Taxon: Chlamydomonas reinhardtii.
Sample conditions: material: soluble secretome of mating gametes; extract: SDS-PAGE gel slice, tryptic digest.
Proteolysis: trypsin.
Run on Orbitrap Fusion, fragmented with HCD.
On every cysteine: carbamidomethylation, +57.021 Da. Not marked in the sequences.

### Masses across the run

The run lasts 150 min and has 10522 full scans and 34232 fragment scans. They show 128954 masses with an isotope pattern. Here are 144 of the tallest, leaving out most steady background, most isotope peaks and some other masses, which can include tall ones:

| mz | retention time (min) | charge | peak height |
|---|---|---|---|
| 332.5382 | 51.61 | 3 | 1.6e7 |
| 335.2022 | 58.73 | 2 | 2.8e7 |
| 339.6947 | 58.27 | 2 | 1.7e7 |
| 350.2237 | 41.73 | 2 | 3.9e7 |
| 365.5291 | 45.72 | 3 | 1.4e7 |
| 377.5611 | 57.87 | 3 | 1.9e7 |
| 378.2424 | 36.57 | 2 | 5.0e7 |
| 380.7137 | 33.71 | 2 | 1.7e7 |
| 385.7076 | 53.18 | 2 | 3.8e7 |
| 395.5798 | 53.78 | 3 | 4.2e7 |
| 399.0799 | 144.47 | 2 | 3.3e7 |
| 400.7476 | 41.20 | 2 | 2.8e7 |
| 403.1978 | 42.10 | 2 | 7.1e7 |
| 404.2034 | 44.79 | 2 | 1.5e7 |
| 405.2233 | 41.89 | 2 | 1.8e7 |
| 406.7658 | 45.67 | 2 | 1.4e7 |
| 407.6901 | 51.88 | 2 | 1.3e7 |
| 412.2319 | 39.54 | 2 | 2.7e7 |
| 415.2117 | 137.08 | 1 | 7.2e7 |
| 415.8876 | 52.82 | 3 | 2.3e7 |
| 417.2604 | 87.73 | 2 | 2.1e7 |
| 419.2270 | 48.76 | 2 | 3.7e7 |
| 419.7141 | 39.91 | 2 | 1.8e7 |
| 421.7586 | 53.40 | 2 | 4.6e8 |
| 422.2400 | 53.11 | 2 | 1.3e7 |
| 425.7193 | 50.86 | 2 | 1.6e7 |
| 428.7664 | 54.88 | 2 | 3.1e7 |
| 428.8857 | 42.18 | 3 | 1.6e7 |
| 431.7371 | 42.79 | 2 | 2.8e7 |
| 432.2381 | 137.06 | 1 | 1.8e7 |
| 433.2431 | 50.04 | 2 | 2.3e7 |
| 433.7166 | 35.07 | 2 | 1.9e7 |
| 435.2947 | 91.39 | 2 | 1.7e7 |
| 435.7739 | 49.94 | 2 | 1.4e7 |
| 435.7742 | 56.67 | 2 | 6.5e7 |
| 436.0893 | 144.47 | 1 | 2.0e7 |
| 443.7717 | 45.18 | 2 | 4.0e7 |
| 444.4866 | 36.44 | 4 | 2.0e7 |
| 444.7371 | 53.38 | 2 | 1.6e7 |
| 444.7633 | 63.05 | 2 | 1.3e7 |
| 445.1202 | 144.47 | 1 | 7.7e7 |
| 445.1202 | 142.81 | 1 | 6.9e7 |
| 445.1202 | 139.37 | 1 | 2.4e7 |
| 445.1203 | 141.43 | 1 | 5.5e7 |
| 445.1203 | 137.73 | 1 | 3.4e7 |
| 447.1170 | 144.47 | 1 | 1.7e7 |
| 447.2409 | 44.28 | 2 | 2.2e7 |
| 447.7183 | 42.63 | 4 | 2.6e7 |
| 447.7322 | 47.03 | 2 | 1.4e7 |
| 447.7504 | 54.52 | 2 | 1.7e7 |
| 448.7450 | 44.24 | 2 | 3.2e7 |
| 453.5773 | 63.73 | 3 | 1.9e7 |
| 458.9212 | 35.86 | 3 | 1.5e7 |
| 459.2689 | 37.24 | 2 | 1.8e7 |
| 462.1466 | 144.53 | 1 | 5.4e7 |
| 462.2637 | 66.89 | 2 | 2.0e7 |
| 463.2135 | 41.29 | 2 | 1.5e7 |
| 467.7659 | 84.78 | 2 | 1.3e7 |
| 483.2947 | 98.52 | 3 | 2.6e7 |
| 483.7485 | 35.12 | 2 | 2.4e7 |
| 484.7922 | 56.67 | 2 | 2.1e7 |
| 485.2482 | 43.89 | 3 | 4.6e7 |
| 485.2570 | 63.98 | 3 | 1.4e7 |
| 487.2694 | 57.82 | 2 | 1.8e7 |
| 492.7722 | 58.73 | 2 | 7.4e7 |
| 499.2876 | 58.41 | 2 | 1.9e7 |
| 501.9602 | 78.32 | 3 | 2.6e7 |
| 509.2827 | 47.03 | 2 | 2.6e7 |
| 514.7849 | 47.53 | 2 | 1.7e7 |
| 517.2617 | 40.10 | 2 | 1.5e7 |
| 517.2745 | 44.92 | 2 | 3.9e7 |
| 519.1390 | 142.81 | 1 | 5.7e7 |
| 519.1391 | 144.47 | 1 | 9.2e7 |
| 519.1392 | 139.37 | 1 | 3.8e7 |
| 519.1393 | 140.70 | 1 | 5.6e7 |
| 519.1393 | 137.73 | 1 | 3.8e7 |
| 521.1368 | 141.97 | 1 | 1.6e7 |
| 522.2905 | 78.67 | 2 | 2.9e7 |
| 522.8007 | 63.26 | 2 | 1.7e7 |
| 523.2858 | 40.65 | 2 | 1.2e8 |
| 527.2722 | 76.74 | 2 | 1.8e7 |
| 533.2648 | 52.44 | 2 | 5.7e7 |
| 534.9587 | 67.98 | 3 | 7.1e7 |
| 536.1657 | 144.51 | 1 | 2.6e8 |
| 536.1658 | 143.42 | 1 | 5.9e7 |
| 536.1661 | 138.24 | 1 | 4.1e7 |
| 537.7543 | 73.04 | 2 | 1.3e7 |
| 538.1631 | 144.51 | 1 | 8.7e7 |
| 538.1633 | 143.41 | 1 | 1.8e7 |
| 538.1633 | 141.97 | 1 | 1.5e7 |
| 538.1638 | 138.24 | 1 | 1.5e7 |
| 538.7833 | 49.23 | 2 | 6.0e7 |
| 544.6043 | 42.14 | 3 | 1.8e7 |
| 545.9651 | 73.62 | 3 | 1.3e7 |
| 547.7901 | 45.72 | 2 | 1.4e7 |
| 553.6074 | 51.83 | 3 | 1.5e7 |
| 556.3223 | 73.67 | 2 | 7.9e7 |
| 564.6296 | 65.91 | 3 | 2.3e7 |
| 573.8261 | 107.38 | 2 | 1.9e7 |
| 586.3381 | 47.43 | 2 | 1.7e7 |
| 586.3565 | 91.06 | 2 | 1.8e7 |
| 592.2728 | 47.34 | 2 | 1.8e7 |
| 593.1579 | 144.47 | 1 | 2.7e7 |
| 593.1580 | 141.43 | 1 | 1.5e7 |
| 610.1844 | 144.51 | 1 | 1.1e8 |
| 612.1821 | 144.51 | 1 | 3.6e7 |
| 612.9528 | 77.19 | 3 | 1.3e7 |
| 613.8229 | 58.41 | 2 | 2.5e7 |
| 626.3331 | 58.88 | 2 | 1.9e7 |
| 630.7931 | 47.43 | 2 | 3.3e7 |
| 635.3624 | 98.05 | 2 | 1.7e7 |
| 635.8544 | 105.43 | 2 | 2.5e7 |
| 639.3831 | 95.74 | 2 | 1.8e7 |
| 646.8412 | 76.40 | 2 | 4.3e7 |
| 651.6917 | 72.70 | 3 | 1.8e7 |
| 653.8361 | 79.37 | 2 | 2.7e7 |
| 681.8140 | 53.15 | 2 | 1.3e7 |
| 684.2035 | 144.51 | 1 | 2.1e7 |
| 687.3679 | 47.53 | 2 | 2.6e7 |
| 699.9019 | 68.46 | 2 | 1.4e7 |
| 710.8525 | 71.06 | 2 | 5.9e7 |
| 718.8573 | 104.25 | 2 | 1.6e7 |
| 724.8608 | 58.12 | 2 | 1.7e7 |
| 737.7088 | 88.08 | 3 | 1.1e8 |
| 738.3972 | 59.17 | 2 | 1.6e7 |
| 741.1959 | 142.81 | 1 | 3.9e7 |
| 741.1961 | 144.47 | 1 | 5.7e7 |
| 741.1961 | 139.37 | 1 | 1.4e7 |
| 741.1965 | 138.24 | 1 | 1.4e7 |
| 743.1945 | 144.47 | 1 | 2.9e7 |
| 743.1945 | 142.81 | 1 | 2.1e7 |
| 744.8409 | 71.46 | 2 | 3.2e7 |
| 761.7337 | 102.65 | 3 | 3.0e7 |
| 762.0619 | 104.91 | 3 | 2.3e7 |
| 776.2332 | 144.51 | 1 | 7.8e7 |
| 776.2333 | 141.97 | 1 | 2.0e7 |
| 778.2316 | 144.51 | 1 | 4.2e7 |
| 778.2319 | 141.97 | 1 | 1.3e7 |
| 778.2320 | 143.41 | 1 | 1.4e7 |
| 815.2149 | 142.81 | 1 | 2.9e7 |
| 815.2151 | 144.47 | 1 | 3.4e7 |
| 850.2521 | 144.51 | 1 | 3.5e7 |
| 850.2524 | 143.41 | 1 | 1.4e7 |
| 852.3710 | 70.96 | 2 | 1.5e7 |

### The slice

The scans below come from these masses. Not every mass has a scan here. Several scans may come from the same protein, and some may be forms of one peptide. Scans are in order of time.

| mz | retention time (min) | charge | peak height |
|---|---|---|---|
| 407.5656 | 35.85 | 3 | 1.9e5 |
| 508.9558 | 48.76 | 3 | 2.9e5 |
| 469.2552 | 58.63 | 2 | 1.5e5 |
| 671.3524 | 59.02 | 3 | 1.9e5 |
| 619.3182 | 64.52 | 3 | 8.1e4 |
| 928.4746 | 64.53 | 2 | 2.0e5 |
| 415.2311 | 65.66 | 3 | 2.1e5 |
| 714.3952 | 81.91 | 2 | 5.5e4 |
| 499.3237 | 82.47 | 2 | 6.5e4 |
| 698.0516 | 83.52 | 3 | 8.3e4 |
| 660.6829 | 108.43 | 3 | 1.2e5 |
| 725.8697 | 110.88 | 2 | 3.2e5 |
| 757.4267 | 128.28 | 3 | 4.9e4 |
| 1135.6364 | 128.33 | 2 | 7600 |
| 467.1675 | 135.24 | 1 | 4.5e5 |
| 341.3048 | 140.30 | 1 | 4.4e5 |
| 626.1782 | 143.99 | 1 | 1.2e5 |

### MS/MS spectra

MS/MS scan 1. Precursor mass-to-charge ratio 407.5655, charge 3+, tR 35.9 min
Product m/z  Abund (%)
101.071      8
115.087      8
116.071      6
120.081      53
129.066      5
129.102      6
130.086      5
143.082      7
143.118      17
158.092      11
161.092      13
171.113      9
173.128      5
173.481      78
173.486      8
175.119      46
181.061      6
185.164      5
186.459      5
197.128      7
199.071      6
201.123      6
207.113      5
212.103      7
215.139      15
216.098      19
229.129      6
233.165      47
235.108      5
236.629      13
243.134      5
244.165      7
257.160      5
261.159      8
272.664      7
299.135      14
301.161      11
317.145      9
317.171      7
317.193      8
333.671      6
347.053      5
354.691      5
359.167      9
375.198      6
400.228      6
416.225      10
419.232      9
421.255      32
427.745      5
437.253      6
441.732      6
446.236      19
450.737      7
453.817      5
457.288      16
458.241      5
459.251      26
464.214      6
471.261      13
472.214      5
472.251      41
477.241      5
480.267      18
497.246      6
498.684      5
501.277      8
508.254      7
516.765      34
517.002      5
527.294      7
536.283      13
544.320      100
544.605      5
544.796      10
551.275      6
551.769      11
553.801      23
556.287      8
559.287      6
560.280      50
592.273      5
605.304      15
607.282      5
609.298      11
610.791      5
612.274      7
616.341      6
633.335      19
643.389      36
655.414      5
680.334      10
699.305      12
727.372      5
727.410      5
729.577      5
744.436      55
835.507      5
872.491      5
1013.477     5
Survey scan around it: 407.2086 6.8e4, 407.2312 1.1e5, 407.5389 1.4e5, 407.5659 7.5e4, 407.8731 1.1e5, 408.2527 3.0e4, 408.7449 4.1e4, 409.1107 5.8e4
Assignment: IFSQTVSGRPK via the M+1 peak
Confidence: almost certain, 99%
From: Haloacid dehalogenase (CHLRE_06g278117v5, A0A2K3DNW2)
Ion assignments: 244.17: y2 | 457.29: y4 | 544.32: y5 | 272.66: y5^2 | 643.39: y6 | 744.44: y7 | 872.49: y8 | 480.27: y9^2 | 553.80: y10^2 | 261.16: b2 | 129.10: y1-H2O | 130.09: y1-NH3 | 527.29: y5-NH3 | 727.41: y7-NH3 | 427.75: y8-H2O^2 | 471.26: y9-H2O^2 | 544.80: y10-H2O^2 | 458.24: b4-H2O | 559.29: b5-H2O | 233.17: a2 | 299.14: SQT-H2O internal | 301.16: SGR internal | 317.15: SQT internal | 400.23: VSGR internal | 464.21: FSQT internal | 101.07: imm Q | 120.08: imm F

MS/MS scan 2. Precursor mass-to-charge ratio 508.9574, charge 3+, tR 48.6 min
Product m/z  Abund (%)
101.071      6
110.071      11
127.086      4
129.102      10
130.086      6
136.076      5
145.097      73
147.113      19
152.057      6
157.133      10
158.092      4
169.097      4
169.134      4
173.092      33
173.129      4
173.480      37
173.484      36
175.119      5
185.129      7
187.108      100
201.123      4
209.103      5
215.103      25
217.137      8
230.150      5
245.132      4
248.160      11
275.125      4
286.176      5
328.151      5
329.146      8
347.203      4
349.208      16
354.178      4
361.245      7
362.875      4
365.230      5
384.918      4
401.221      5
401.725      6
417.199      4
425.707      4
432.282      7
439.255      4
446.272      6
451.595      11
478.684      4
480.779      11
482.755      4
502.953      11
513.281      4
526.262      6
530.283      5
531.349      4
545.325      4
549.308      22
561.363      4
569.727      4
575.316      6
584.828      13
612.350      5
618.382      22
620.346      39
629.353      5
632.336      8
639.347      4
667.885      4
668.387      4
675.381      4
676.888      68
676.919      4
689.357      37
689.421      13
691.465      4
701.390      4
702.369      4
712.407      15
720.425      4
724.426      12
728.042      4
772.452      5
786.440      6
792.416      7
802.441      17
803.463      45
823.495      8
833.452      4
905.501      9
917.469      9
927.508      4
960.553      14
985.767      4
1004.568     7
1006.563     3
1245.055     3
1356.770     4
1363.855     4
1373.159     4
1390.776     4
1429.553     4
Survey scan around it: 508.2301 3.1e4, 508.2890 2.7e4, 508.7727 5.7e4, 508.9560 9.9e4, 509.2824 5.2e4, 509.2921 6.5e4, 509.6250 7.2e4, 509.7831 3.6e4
Assignment: TALAAHHVYIVTTK
Confidence: almost certain, 99%
From: Haloacid dehalogenase (CHLRE_06g278117v5, A0A2K3DNW2)
Ion assignments: 147.11: y1 | 248.16: y2 | 349.21: y3 | 561.36: y5 | 724.43: y6 | 823.50: y7 | 960.55: y8 | 480.78: y8^2 | 549.31: y9^2 | 584.83: y10^2 | 620.35: y11^2 | 676.89: y12^2 | 451.60: y12^3 | 712.41: y13^2 | 173.09: b2 | 286.18: b3 | 702.37: b7 | 401.22: b8^2 | 482.76: b9^2 | 639.35: b12^2 | 129.10: y1-H2O | 130.09: y1-NH3 | 230.15: y2-H2O | 667.89: y12-H2O^2 | 145.10: a2 | 502.95: prec-H2O^3 | 417.20: AAHH internal | 513.28: HVYI internal | 110.07: imm H | 136.08: imm Y | 668.39: y12-H2O^2 isotope
Likely interfering peptide: DVNASVATIK (2+), giving 215.10: b2 | 329.15: b3 | 361.25: y3 | 432.28: y4 | 531.35: y5 | 618.38: y6 | 689.42: y7 | 803.46: y8

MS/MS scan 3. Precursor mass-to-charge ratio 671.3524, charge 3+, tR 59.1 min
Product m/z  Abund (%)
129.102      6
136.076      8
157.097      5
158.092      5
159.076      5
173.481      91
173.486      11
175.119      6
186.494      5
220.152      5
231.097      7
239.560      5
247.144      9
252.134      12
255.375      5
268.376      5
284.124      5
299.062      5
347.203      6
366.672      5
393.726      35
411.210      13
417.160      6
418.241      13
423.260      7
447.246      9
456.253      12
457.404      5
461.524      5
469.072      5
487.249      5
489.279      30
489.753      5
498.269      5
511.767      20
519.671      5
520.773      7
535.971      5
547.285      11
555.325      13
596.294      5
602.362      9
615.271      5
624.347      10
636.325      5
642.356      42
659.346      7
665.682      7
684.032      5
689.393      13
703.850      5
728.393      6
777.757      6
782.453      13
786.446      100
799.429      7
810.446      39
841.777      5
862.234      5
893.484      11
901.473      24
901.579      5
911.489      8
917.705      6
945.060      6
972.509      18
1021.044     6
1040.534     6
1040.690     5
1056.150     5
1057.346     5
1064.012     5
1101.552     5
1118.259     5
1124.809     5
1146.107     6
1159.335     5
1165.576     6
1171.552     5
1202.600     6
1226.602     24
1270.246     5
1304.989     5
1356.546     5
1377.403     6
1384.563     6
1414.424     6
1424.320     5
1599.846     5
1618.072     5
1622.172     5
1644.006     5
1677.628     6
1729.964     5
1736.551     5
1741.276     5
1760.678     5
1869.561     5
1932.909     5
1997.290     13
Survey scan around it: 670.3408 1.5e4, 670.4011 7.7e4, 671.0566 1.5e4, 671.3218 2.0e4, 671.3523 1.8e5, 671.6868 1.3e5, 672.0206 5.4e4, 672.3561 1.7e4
Assignment: RVAEVSPATEADPSIAAATR
Confidence: almost certain, 99%
From: Uncharacterized protein (CHLRE_03g145507v5, A8J311)
Ion assignments: 175.12: y1 | 347.20: y3 | 418.24: y4 | 489.28: y5 | 602.36: y6 | 689.39: y7 | 786.45: y8 | 393.73: y8^2 | 901.47: y9 | 972.51: y10 | 1101.55: y11 | 1202.60: y12 | 456.25: b4 | 555.33: b5 | 642.36: b6 | 810.45: b8 | 911.49: b9 | 1040.53: b10 | 520.77: b10^2 | 1226.60: b12 | 158.09: y1-NH3 | 624.35: b6-H2O | 893.48: b9-H2O | 447.25: b9-H2O^2 | 511.77: b10-H2O^2 | 547.29: b11-H2O^2 | 782.45: a8 | 665.68: prec-NH3^3 | 231.10: TE internal | 284.12: ADP internal | 417.16: TEAD internal

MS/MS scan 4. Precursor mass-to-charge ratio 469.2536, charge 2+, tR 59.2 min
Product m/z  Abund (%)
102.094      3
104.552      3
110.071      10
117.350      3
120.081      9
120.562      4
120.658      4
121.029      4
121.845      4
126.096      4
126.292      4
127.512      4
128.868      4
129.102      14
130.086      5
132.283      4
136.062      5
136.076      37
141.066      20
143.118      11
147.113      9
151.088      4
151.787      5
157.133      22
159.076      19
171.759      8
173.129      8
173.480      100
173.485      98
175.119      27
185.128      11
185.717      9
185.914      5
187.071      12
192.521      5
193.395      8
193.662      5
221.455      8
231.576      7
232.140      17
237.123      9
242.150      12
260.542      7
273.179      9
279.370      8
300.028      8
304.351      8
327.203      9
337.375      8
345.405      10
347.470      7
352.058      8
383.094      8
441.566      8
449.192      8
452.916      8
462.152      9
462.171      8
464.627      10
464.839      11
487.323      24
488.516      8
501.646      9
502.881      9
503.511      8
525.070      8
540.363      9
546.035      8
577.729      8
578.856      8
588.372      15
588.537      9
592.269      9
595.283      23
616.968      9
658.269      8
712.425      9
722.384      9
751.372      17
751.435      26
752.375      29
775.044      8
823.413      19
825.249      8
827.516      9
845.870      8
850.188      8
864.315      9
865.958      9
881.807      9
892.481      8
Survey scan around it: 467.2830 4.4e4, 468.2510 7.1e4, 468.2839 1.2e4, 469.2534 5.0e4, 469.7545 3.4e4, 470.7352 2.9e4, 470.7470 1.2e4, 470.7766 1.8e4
Assignment: GEYTLNIK
Confidence: highly likely, 90%
From: Gfo/Idh/MocA-like oxidoreductase N-terminal domain-containing protein (CHLRE_01g023300v5, A0A2K3E697)
Ion assignments: 147.11: y1 | 487.32: y4 | 588.37: y5 | 751.44: y6 | 187.07: b2 | 129.10: y1-H2O | 130.09: y1-NH3 | 159.08: a2 | 136.08: imm Y

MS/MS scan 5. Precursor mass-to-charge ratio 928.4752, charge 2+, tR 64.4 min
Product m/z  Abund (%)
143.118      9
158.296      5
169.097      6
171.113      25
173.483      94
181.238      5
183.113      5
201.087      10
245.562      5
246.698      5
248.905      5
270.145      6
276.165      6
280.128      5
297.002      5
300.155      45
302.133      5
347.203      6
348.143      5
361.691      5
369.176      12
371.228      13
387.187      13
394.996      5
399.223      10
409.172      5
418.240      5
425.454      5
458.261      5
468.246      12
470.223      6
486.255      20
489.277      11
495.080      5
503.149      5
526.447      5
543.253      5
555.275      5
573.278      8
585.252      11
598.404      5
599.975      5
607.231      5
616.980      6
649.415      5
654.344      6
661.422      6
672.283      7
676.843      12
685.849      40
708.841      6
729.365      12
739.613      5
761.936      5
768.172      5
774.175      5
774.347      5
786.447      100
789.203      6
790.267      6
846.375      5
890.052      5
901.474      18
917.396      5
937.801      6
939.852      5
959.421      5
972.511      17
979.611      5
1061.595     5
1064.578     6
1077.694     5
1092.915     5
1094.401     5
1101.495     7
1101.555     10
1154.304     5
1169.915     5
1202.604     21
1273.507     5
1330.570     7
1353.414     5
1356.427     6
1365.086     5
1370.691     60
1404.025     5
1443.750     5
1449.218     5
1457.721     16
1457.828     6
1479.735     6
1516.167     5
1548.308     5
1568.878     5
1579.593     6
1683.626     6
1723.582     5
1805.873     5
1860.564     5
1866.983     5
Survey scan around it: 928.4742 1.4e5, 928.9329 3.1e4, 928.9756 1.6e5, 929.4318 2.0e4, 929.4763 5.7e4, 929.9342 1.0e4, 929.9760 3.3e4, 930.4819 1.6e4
Relative to scan 3, this peptide measures about 156.10 Da lighter. Shared peaks include that scan's y3, y4, y5, y8, y9, y10, y11 and y12. Moved by the same mass: scan 3's b4 to 300.16 (b3 here), b5 to 399.22 (b4 here), b6 to 486.26 (b5 here), b8 to 654.34 (b7 here).
Assignment: VAEVSPATEADPSIAAATR
Confidence: almost certain, 99%
From: Uncharacterized protein (CHLRE_03g145507v5, A8J311)
Ion assignments: 276.17: y2 | 347.20: y3 | 418.24: y4 | 489.28: y5 | 786.45: y8 | 901.47: y9 | 972.51: y10 | 1101.56: y11 | 1202.60: y12 | 1370.69: y14 | 685.85: y14^2 | 1457.72: y15 | 729.37: y15^2 | 171.11: b2 | 300.16: b3 | 399.22: b4 | 486.26: b5 | 654.34: b7 | 676.84: y14-H2O^2 | 468.25: b5-H2O | 143.12: a2 | 371.23: a4 | 458.26: a5 | 169.10: PA internal | 201.09: AE internal | 270.15: PAT internal | 302.13: ATE internal | 387.19: AEVS internal | 470.22: PATEA internal | 585.25: PATEAD internal

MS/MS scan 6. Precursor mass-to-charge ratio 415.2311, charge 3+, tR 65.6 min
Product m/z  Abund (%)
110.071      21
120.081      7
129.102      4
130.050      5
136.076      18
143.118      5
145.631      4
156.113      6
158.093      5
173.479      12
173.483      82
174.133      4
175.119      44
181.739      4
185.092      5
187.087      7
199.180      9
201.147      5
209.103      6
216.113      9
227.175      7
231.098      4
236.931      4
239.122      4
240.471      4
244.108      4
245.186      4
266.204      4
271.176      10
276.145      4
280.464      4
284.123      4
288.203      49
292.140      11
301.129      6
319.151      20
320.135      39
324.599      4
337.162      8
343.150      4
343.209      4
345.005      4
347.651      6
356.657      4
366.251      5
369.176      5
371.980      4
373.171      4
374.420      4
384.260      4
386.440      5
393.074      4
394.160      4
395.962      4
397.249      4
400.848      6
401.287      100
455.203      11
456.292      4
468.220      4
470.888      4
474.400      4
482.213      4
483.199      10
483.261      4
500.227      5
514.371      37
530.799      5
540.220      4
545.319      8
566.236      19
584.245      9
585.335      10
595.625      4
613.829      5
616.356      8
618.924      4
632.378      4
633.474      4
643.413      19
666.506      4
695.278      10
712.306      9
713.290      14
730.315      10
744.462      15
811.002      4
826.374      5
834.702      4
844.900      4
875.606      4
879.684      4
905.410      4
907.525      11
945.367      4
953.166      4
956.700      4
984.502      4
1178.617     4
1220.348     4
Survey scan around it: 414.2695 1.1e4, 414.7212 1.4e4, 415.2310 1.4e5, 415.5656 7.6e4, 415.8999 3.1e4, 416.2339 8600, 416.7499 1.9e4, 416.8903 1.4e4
Assignment: QAHYTEILLR
Confidence: almost certain, 99%
From: Haloacid dehalogenase (CHLRE_06g278117v5, A0A2K3DNW2)
Ion assignments: 175.12: y1 | 288.20: y2 | 401.29: y3 | 201.15: y3^2 | 514.37: y4 | 643.41: y5 | 744.46: y6 | 907.53: y7 | 337.16: b3 | 500.23: b4 | 730.32: b6 | 158.09: y1-NH3 | 271.18: y2-NH3 | 384.26: y3-NH3 | 319.15: b3-H2O | 320.14: b3-NH3 | 482.21: b4-H2O | 483.20: b4-NH3 | 584.25: b5-NH3 | 712.31: b6-H2O | 713.29: b6-NH3 | 356.66: b6-H2O^2 | 826.37: b7-NH3 | 199.18: IL-CO internal | 209.10: AH internal | 227.18: IL internal | 231.10: TE internal | 301.13: HY internal | 394.16: YTE internal | 110.07: imm H | 136.08: imm Y

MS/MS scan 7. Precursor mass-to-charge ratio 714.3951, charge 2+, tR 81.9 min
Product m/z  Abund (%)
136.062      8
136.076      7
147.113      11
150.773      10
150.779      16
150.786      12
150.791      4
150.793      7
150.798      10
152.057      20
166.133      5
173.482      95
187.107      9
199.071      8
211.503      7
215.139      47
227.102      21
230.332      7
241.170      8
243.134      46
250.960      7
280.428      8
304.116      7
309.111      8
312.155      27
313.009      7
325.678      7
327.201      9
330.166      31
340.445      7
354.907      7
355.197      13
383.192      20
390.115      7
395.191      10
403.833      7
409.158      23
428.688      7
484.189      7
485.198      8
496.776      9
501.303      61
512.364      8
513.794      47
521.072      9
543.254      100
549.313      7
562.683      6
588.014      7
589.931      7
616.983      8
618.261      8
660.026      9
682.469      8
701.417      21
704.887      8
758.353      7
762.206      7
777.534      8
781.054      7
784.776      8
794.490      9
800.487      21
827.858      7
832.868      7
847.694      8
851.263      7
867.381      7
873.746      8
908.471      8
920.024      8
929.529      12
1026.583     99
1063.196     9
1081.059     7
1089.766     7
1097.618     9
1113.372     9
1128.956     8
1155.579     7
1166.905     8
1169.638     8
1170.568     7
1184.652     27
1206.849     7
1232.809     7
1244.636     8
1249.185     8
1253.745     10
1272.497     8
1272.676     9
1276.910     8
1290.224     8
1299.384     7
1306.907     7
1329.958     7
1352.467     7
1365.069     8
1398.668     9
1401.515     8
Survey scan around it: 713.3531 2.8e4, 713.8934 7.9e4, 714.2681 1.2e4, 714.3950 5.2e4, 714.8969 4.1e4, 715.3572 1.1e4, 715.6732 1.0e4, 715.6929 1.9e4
Assignment: no confident match

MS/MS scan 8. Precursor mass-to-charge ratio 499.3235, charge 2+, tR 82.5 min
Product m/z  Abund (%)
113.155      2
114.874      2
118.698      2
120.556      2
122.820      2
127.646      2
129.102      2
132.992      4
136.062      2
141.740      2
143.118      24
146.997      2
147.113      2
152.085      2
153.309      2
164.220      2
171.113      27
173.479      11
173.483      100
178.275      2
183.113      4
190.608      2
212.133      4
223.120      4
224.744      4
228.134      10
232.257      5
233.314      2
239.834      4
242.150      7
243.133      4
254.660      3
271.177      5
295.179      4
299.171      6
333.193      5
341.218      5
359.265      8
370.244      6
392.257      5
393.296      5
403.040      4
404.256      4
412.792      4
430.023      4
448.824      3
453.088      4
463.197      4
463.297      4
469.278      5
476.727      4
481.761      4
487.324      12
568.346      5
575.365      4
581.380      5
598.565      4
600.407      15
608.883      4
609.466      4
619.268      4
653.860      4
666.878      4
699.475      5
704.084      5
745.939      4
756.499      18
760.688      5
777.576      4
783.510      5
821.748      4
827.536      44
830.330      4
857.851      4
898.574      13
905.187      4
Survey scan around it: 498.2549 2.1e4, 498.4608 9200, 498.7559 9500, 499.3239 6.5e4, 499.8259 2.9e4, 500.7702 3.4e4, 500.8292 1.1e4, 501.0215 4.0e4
Assignment: VAAGVLGAVIK
Confidence: almost certain, 99%
From: Gfo/Idh/MocA-like oxidoreductase N-terminal domain-containing protein (CHLRE_01g023300v5, A0A2K3E697)
Ion assignments: 147.11: y1 | 359.27: y3 | 487.32: y5 | 600.41: y6 | 699.48: y7 | 756.50: y8 | 827.54: y9 | 898.57: y10 | 171.11: b2 | 242.15: b3 | 299.17: b4 | 568.35: b7 | 129.10: y1-H2O | 143.12: a2 | 271.18: a4 | 228.13: AGV internal | 341.22: AGVL internal

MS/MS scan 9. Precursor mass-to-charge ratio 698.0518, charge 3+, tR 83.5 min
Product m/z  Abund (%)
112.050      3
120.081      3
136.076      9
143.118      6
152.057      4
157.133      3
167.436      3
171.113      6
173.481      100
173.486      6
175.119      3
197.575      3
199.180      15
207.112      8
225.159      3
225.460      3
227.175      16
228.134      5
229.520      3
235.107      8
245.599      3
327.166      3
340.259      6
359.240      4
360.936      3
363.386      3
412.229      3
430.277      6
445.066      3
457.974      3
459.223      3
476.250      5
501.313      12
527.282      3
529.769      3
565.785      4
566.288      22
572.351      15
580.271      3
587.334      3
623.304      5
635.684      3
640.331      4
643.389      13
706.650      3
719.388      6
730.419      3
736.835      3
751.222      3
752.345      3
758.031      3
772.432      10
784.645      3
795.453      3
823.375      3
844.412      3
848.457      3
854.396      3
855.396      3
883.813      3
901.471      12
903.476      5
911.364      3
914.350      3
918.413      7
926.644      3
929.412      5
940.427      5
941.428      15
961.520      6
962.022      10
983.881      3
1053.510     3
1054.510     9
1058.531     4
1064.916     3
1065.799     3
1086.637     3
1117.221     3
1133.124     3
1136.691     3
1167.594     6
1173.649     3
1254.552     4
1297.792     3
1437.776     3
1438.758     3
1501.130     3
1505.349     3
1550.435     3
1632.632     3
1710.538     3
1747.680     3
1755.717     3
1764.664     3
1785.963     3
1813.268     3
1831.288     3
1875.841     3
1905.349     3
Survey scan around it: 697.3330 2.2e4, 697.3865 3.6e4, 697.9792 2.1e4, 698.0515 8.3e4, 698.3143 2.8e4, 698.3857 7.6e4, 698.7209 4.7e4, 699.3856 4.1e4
Assignment: AVVQEKPVGPSVEEAAAAIAR
Confidence: almost certain, 99%
From: Gfo/Idh/MocA-like oxidoreductase N-terminal domain-containing protein (CHLRE_01g023300v5, A0A2K3E697)
Ion assignments: 175.12: y1 | 359.24: y3 | 430.28: y4 | 501.31: y5 | 572.35: y6 | 643.39: y7 | 772.43: y8 | 901.47: y9 | 1437.78: y15 | 719.39: y15^2 | 961.52: y19^2 | 171.11: b2 | 527.28: b5 | 1167.59: y12-NH3 | 903.48: y18-NH3^2 | 587.33: b12-H2O^2 | 143.12: a2 | 962.02: y19^2 isotope
Likely interfering peptide: LLIISTEPYSEK (2+), giving 227.18: b2 | 340.26: b3 | 623.30: y5 | 752.35: y6 | 940.43: y8 | 1053.51: y9

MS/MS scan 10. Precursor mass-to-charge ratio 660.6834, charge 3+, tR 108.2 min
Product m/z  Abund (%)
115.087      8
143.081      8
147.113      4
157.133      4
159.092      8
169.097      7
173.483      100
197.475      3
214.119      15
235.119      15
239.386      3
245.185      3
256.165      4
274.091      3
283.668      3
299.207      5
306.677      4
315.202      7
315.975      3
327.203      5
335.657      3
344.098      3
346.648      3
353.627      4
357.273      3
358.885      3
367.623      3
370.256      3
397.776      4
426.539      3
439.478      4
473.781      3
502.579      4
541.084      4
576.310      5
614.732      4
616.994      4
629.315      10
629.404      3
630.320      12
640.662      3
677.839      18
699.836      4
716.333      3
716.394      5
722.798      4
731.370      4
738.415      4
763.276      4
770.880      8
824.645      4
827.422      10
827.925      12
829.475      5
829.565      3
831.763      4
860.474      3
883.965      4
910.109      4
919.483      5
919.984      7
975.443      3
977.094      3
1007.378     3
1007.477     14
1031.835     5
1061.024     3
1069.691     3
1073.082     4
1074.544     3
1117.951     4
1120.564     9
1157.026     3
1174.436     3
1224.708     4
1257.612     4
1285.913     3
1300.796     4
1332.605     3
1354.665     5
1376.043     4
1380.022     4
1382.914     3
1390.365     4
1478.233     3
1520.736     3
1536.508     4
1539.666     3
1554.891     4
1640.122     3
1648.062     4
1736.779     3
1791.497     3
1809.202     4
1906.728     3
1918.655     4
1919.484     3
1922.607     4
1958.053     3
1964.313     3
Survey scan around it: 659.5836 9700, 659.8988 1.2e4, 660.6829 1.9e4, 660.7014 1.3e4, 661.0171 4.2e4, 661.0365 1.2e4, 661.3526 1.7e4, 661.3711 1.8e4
Assignment: AAAILWPHIFETPAAESR
Confidence: almost certain, 99%
From: Haloacid dehalogenase (CHLRE_06g278117v5, A0A2K3DNW2)
Ion assignments: 630.32: y6 | 731.37: y7 | 1007.48: y9 | 1120.56: y10 | 1257.61: y11 | 629.32: y11^2 | 1354.67: y12 | 677.84: y12^2 | 770.88: y13^2 | 827.42: y14^2 | 883.97: y15^2 | 919.48: y16^2 | 143.08: b2 | 214.12: b3 | 327.20: b4 | 860.47: b8 | 115.09: a2 | 299.21: a4 | 256.17: AAI internal | 159.09: imm W | 827.93: y14^2 isotope | 919.98: y16^2 isotope
Likely interfering peptide: SPAQILQWQVLSNTVPAK (3+), giving 147.11: y1 | 315.20: y3 | 716.39: y7 | 738.42: b7 | 829.48: y8

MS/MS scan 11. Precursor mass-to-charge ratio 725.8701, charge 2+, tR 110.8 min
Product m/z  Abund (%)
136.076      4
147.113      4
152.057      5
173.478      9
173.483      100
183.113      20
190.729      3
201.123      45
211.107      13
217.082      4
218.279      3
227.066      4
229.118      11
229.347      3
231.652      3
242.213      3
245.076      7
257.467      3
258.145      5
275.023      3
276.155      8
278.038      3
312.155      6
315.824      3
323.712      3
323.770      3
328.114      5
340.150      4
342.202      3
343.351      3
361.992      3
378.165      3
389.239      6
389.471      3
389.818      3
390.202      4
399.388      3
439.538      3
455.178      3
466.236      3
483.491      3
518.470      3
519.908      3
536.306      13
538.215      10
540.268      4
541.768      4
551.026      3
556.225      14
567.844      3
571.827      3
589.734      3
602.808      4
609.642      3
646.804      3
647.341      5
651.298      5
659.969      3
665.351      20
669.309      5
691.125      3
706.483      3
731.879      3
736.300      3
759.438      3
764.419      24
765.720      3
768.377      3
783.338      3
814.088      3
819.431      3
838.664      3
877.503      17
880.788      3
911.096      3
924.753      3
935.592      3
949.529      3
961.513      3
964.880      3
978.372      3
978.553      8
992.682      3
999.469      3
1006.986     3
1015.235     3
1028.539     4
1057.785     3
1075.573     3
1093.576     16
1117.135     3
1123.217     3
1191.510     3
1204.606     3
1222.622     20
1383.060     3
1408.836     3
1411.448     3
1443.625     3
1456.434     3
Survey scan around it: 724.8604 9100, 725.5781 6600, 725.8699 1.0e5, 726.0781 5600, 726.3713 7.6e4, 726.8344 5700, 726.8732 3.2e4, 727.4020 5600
Assignment: EVEDTLVEFLEK
Confidence: almost certain, 99%
From: Uncharacterized protein (CHLRE_03g145507v5, A8J311)
Ion assignments: 147.11: y1 | 276.16: y2 | 389.24: y3 | 536.31: y4 | 665.35: y5 | 764.42: y6 | 877.50: y7 | 978.55: y8 | 1093.58: y9 | 1222.62: y10 | 229.12: b2 | 258.15: y2-H2O | 647.34: y5-H2O | 1075.57: y9-H2O | 1204.61: y10-H2O | 602.81: y10-H2O^2 | 211.11: b2-H2O | 340.15: b3-H2O | 455.18: b4-H2O | 556.23: b5-H2O | 669.31: b6-H2O | 768.38: b7-H2O | 201.12: a2 | 217.08: DT internal | 227.07: ED-H2O internal | 245.08: ED internal | 342.20: LVE internal | 390.20: EFL internal

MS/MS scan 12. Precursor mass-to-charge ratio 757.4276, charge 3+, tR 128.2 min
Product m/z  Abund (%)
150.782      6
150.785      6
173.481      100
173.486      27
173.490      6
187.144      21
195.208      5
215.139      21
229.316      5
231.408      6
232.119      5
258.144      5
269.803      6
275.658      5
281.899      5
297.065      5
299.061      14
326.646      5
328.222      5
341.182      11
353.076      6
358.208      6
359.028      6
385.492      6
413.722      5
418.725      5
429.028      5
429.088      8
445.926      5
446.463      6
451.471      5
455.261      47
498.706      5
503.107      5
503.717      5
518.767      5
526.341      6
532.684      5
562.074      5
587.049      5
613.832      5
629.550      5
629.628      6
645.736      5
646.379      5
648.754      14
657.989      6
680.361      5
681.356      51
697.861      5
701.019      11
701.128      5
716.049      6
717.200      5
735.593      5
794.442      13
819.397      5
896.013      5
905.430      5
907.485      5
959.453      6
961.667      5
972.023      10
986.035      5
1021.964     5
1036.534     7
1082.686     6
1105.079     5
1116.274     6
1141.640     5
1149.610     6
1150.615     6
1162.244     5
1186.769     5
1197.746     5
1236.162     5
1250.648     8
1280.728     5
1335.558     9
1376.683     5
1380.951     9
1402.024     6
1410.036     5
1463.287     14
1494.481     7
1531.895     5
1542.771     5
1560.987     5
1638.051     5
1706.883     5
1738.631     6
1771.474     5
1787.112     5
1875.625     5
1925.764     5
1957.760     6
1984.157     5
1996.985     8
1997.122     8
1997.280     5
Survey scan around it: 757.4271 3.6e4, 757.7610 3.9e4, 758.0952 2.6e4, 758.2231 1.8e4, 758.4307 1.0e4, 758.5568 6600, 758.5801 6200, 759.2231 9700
Assignment: TILPPEAATLLNELIPEPPNK
Confidence: highly likely, 90%
From: Uncharacterized protein (CHLRE_03g145507v5, A8J311)
Ion assignments: 358.21: y3 | 455.26: y4 | 681.36: y6 | 341.18: y6^2 | 794.44: y7 | 1150.62: y10 | 972.02: y18^2 | 215.14: b2 | 328.22: b3 | 187.14: a2

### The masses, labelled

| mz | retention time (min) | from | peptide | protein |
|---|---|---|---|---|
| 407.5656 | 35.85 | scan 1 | IFSQTVSGRPK via the M+1 peak | Haloacid dehalogenase (A0A2K3DNW2) |
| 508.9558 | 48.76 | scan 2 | TALAAHHVYIVTTK | Haloacid dehalogenase (A0A2K3DNW2) |
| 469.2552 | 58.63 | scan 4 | GEYTLNIK | Gfo/Idh/MocA-like oxidoreductase N-terminal domain-containing protein (A0A2K3E697) |
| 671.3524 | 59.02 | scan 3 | RVAEVSPATEADPSIAAATR | Uncharacterized protein (A8J311) |
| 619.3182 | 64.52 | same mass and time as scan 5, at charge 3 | VAEVSPATEADPSIAAATR | Uncharacterized protein (A8J311) |
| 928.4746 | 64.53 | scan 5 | VAEVSPATEADPSIAAATR | Uncharacterized protein (A8J311) |
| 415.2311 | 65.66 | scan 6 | QAHYTEILLR | Haloacid dehalogenase (A0A2K3DNW2) |
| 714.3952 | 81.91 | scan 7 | unassigned | - |
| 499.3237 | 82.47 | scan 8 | VAAGVLGAVIK | Gfo/Idh/MocA-like oxidoreductase N-terminal domain-containing protein (A0A2K3E697) |
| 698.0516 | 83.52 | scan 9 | AVVQEKPVGPSVEEAAAAIAR | Gfo/Idh/MocA-like oxidoreductase N-terminal domain-containing protein (A0A2K3E697) |
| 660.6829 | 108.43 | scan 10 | AAAILWPHIFETPAAESR | Haloacid dehalogenase (A0A2K3DNW2) |
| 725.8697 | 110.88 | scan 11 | EVEDTLVEFLEK | Uncharacterized protein (A8J311) |
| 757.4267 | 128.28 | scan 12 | TILPPEAATLLNELIPEPPNK | Uncharacterized protein (A8J311) |
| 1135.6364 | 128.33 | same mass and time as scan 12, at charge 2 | TILPPEAATLLNELIPEPPNK | Uncharacterized protein (A8J311) |
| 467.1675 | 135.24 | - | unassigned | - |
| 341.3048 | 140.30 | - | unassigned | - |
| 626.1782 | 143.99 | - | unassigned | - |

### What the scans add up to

- Scans 1, 2, 6 and 10: 4 peptides of Haloacid dehalogenase (CHLRE_06g278117v5, A0A2K3DNW2). These scans cover residues 39-56, 150-173 and 185-195 of its 272 residues.
- Scans 3, 5, 11 and 12: 4 peptides of Uncharacterized protein (CHLRE_03g145507v5, A8J311). These scans cover residues 97-108, 122-142 and 224-243 of its 261 residues.
- Scans 4, 8 and 9: 3 peptides of Gfo/Idh/MocA-like oxidoreductase N-terminal domain-containing protein (CHLRE_01g023300v5, A0A2K3E697). These scans cover residues 99-119, 155-165 and 288-295 of its 404 residues.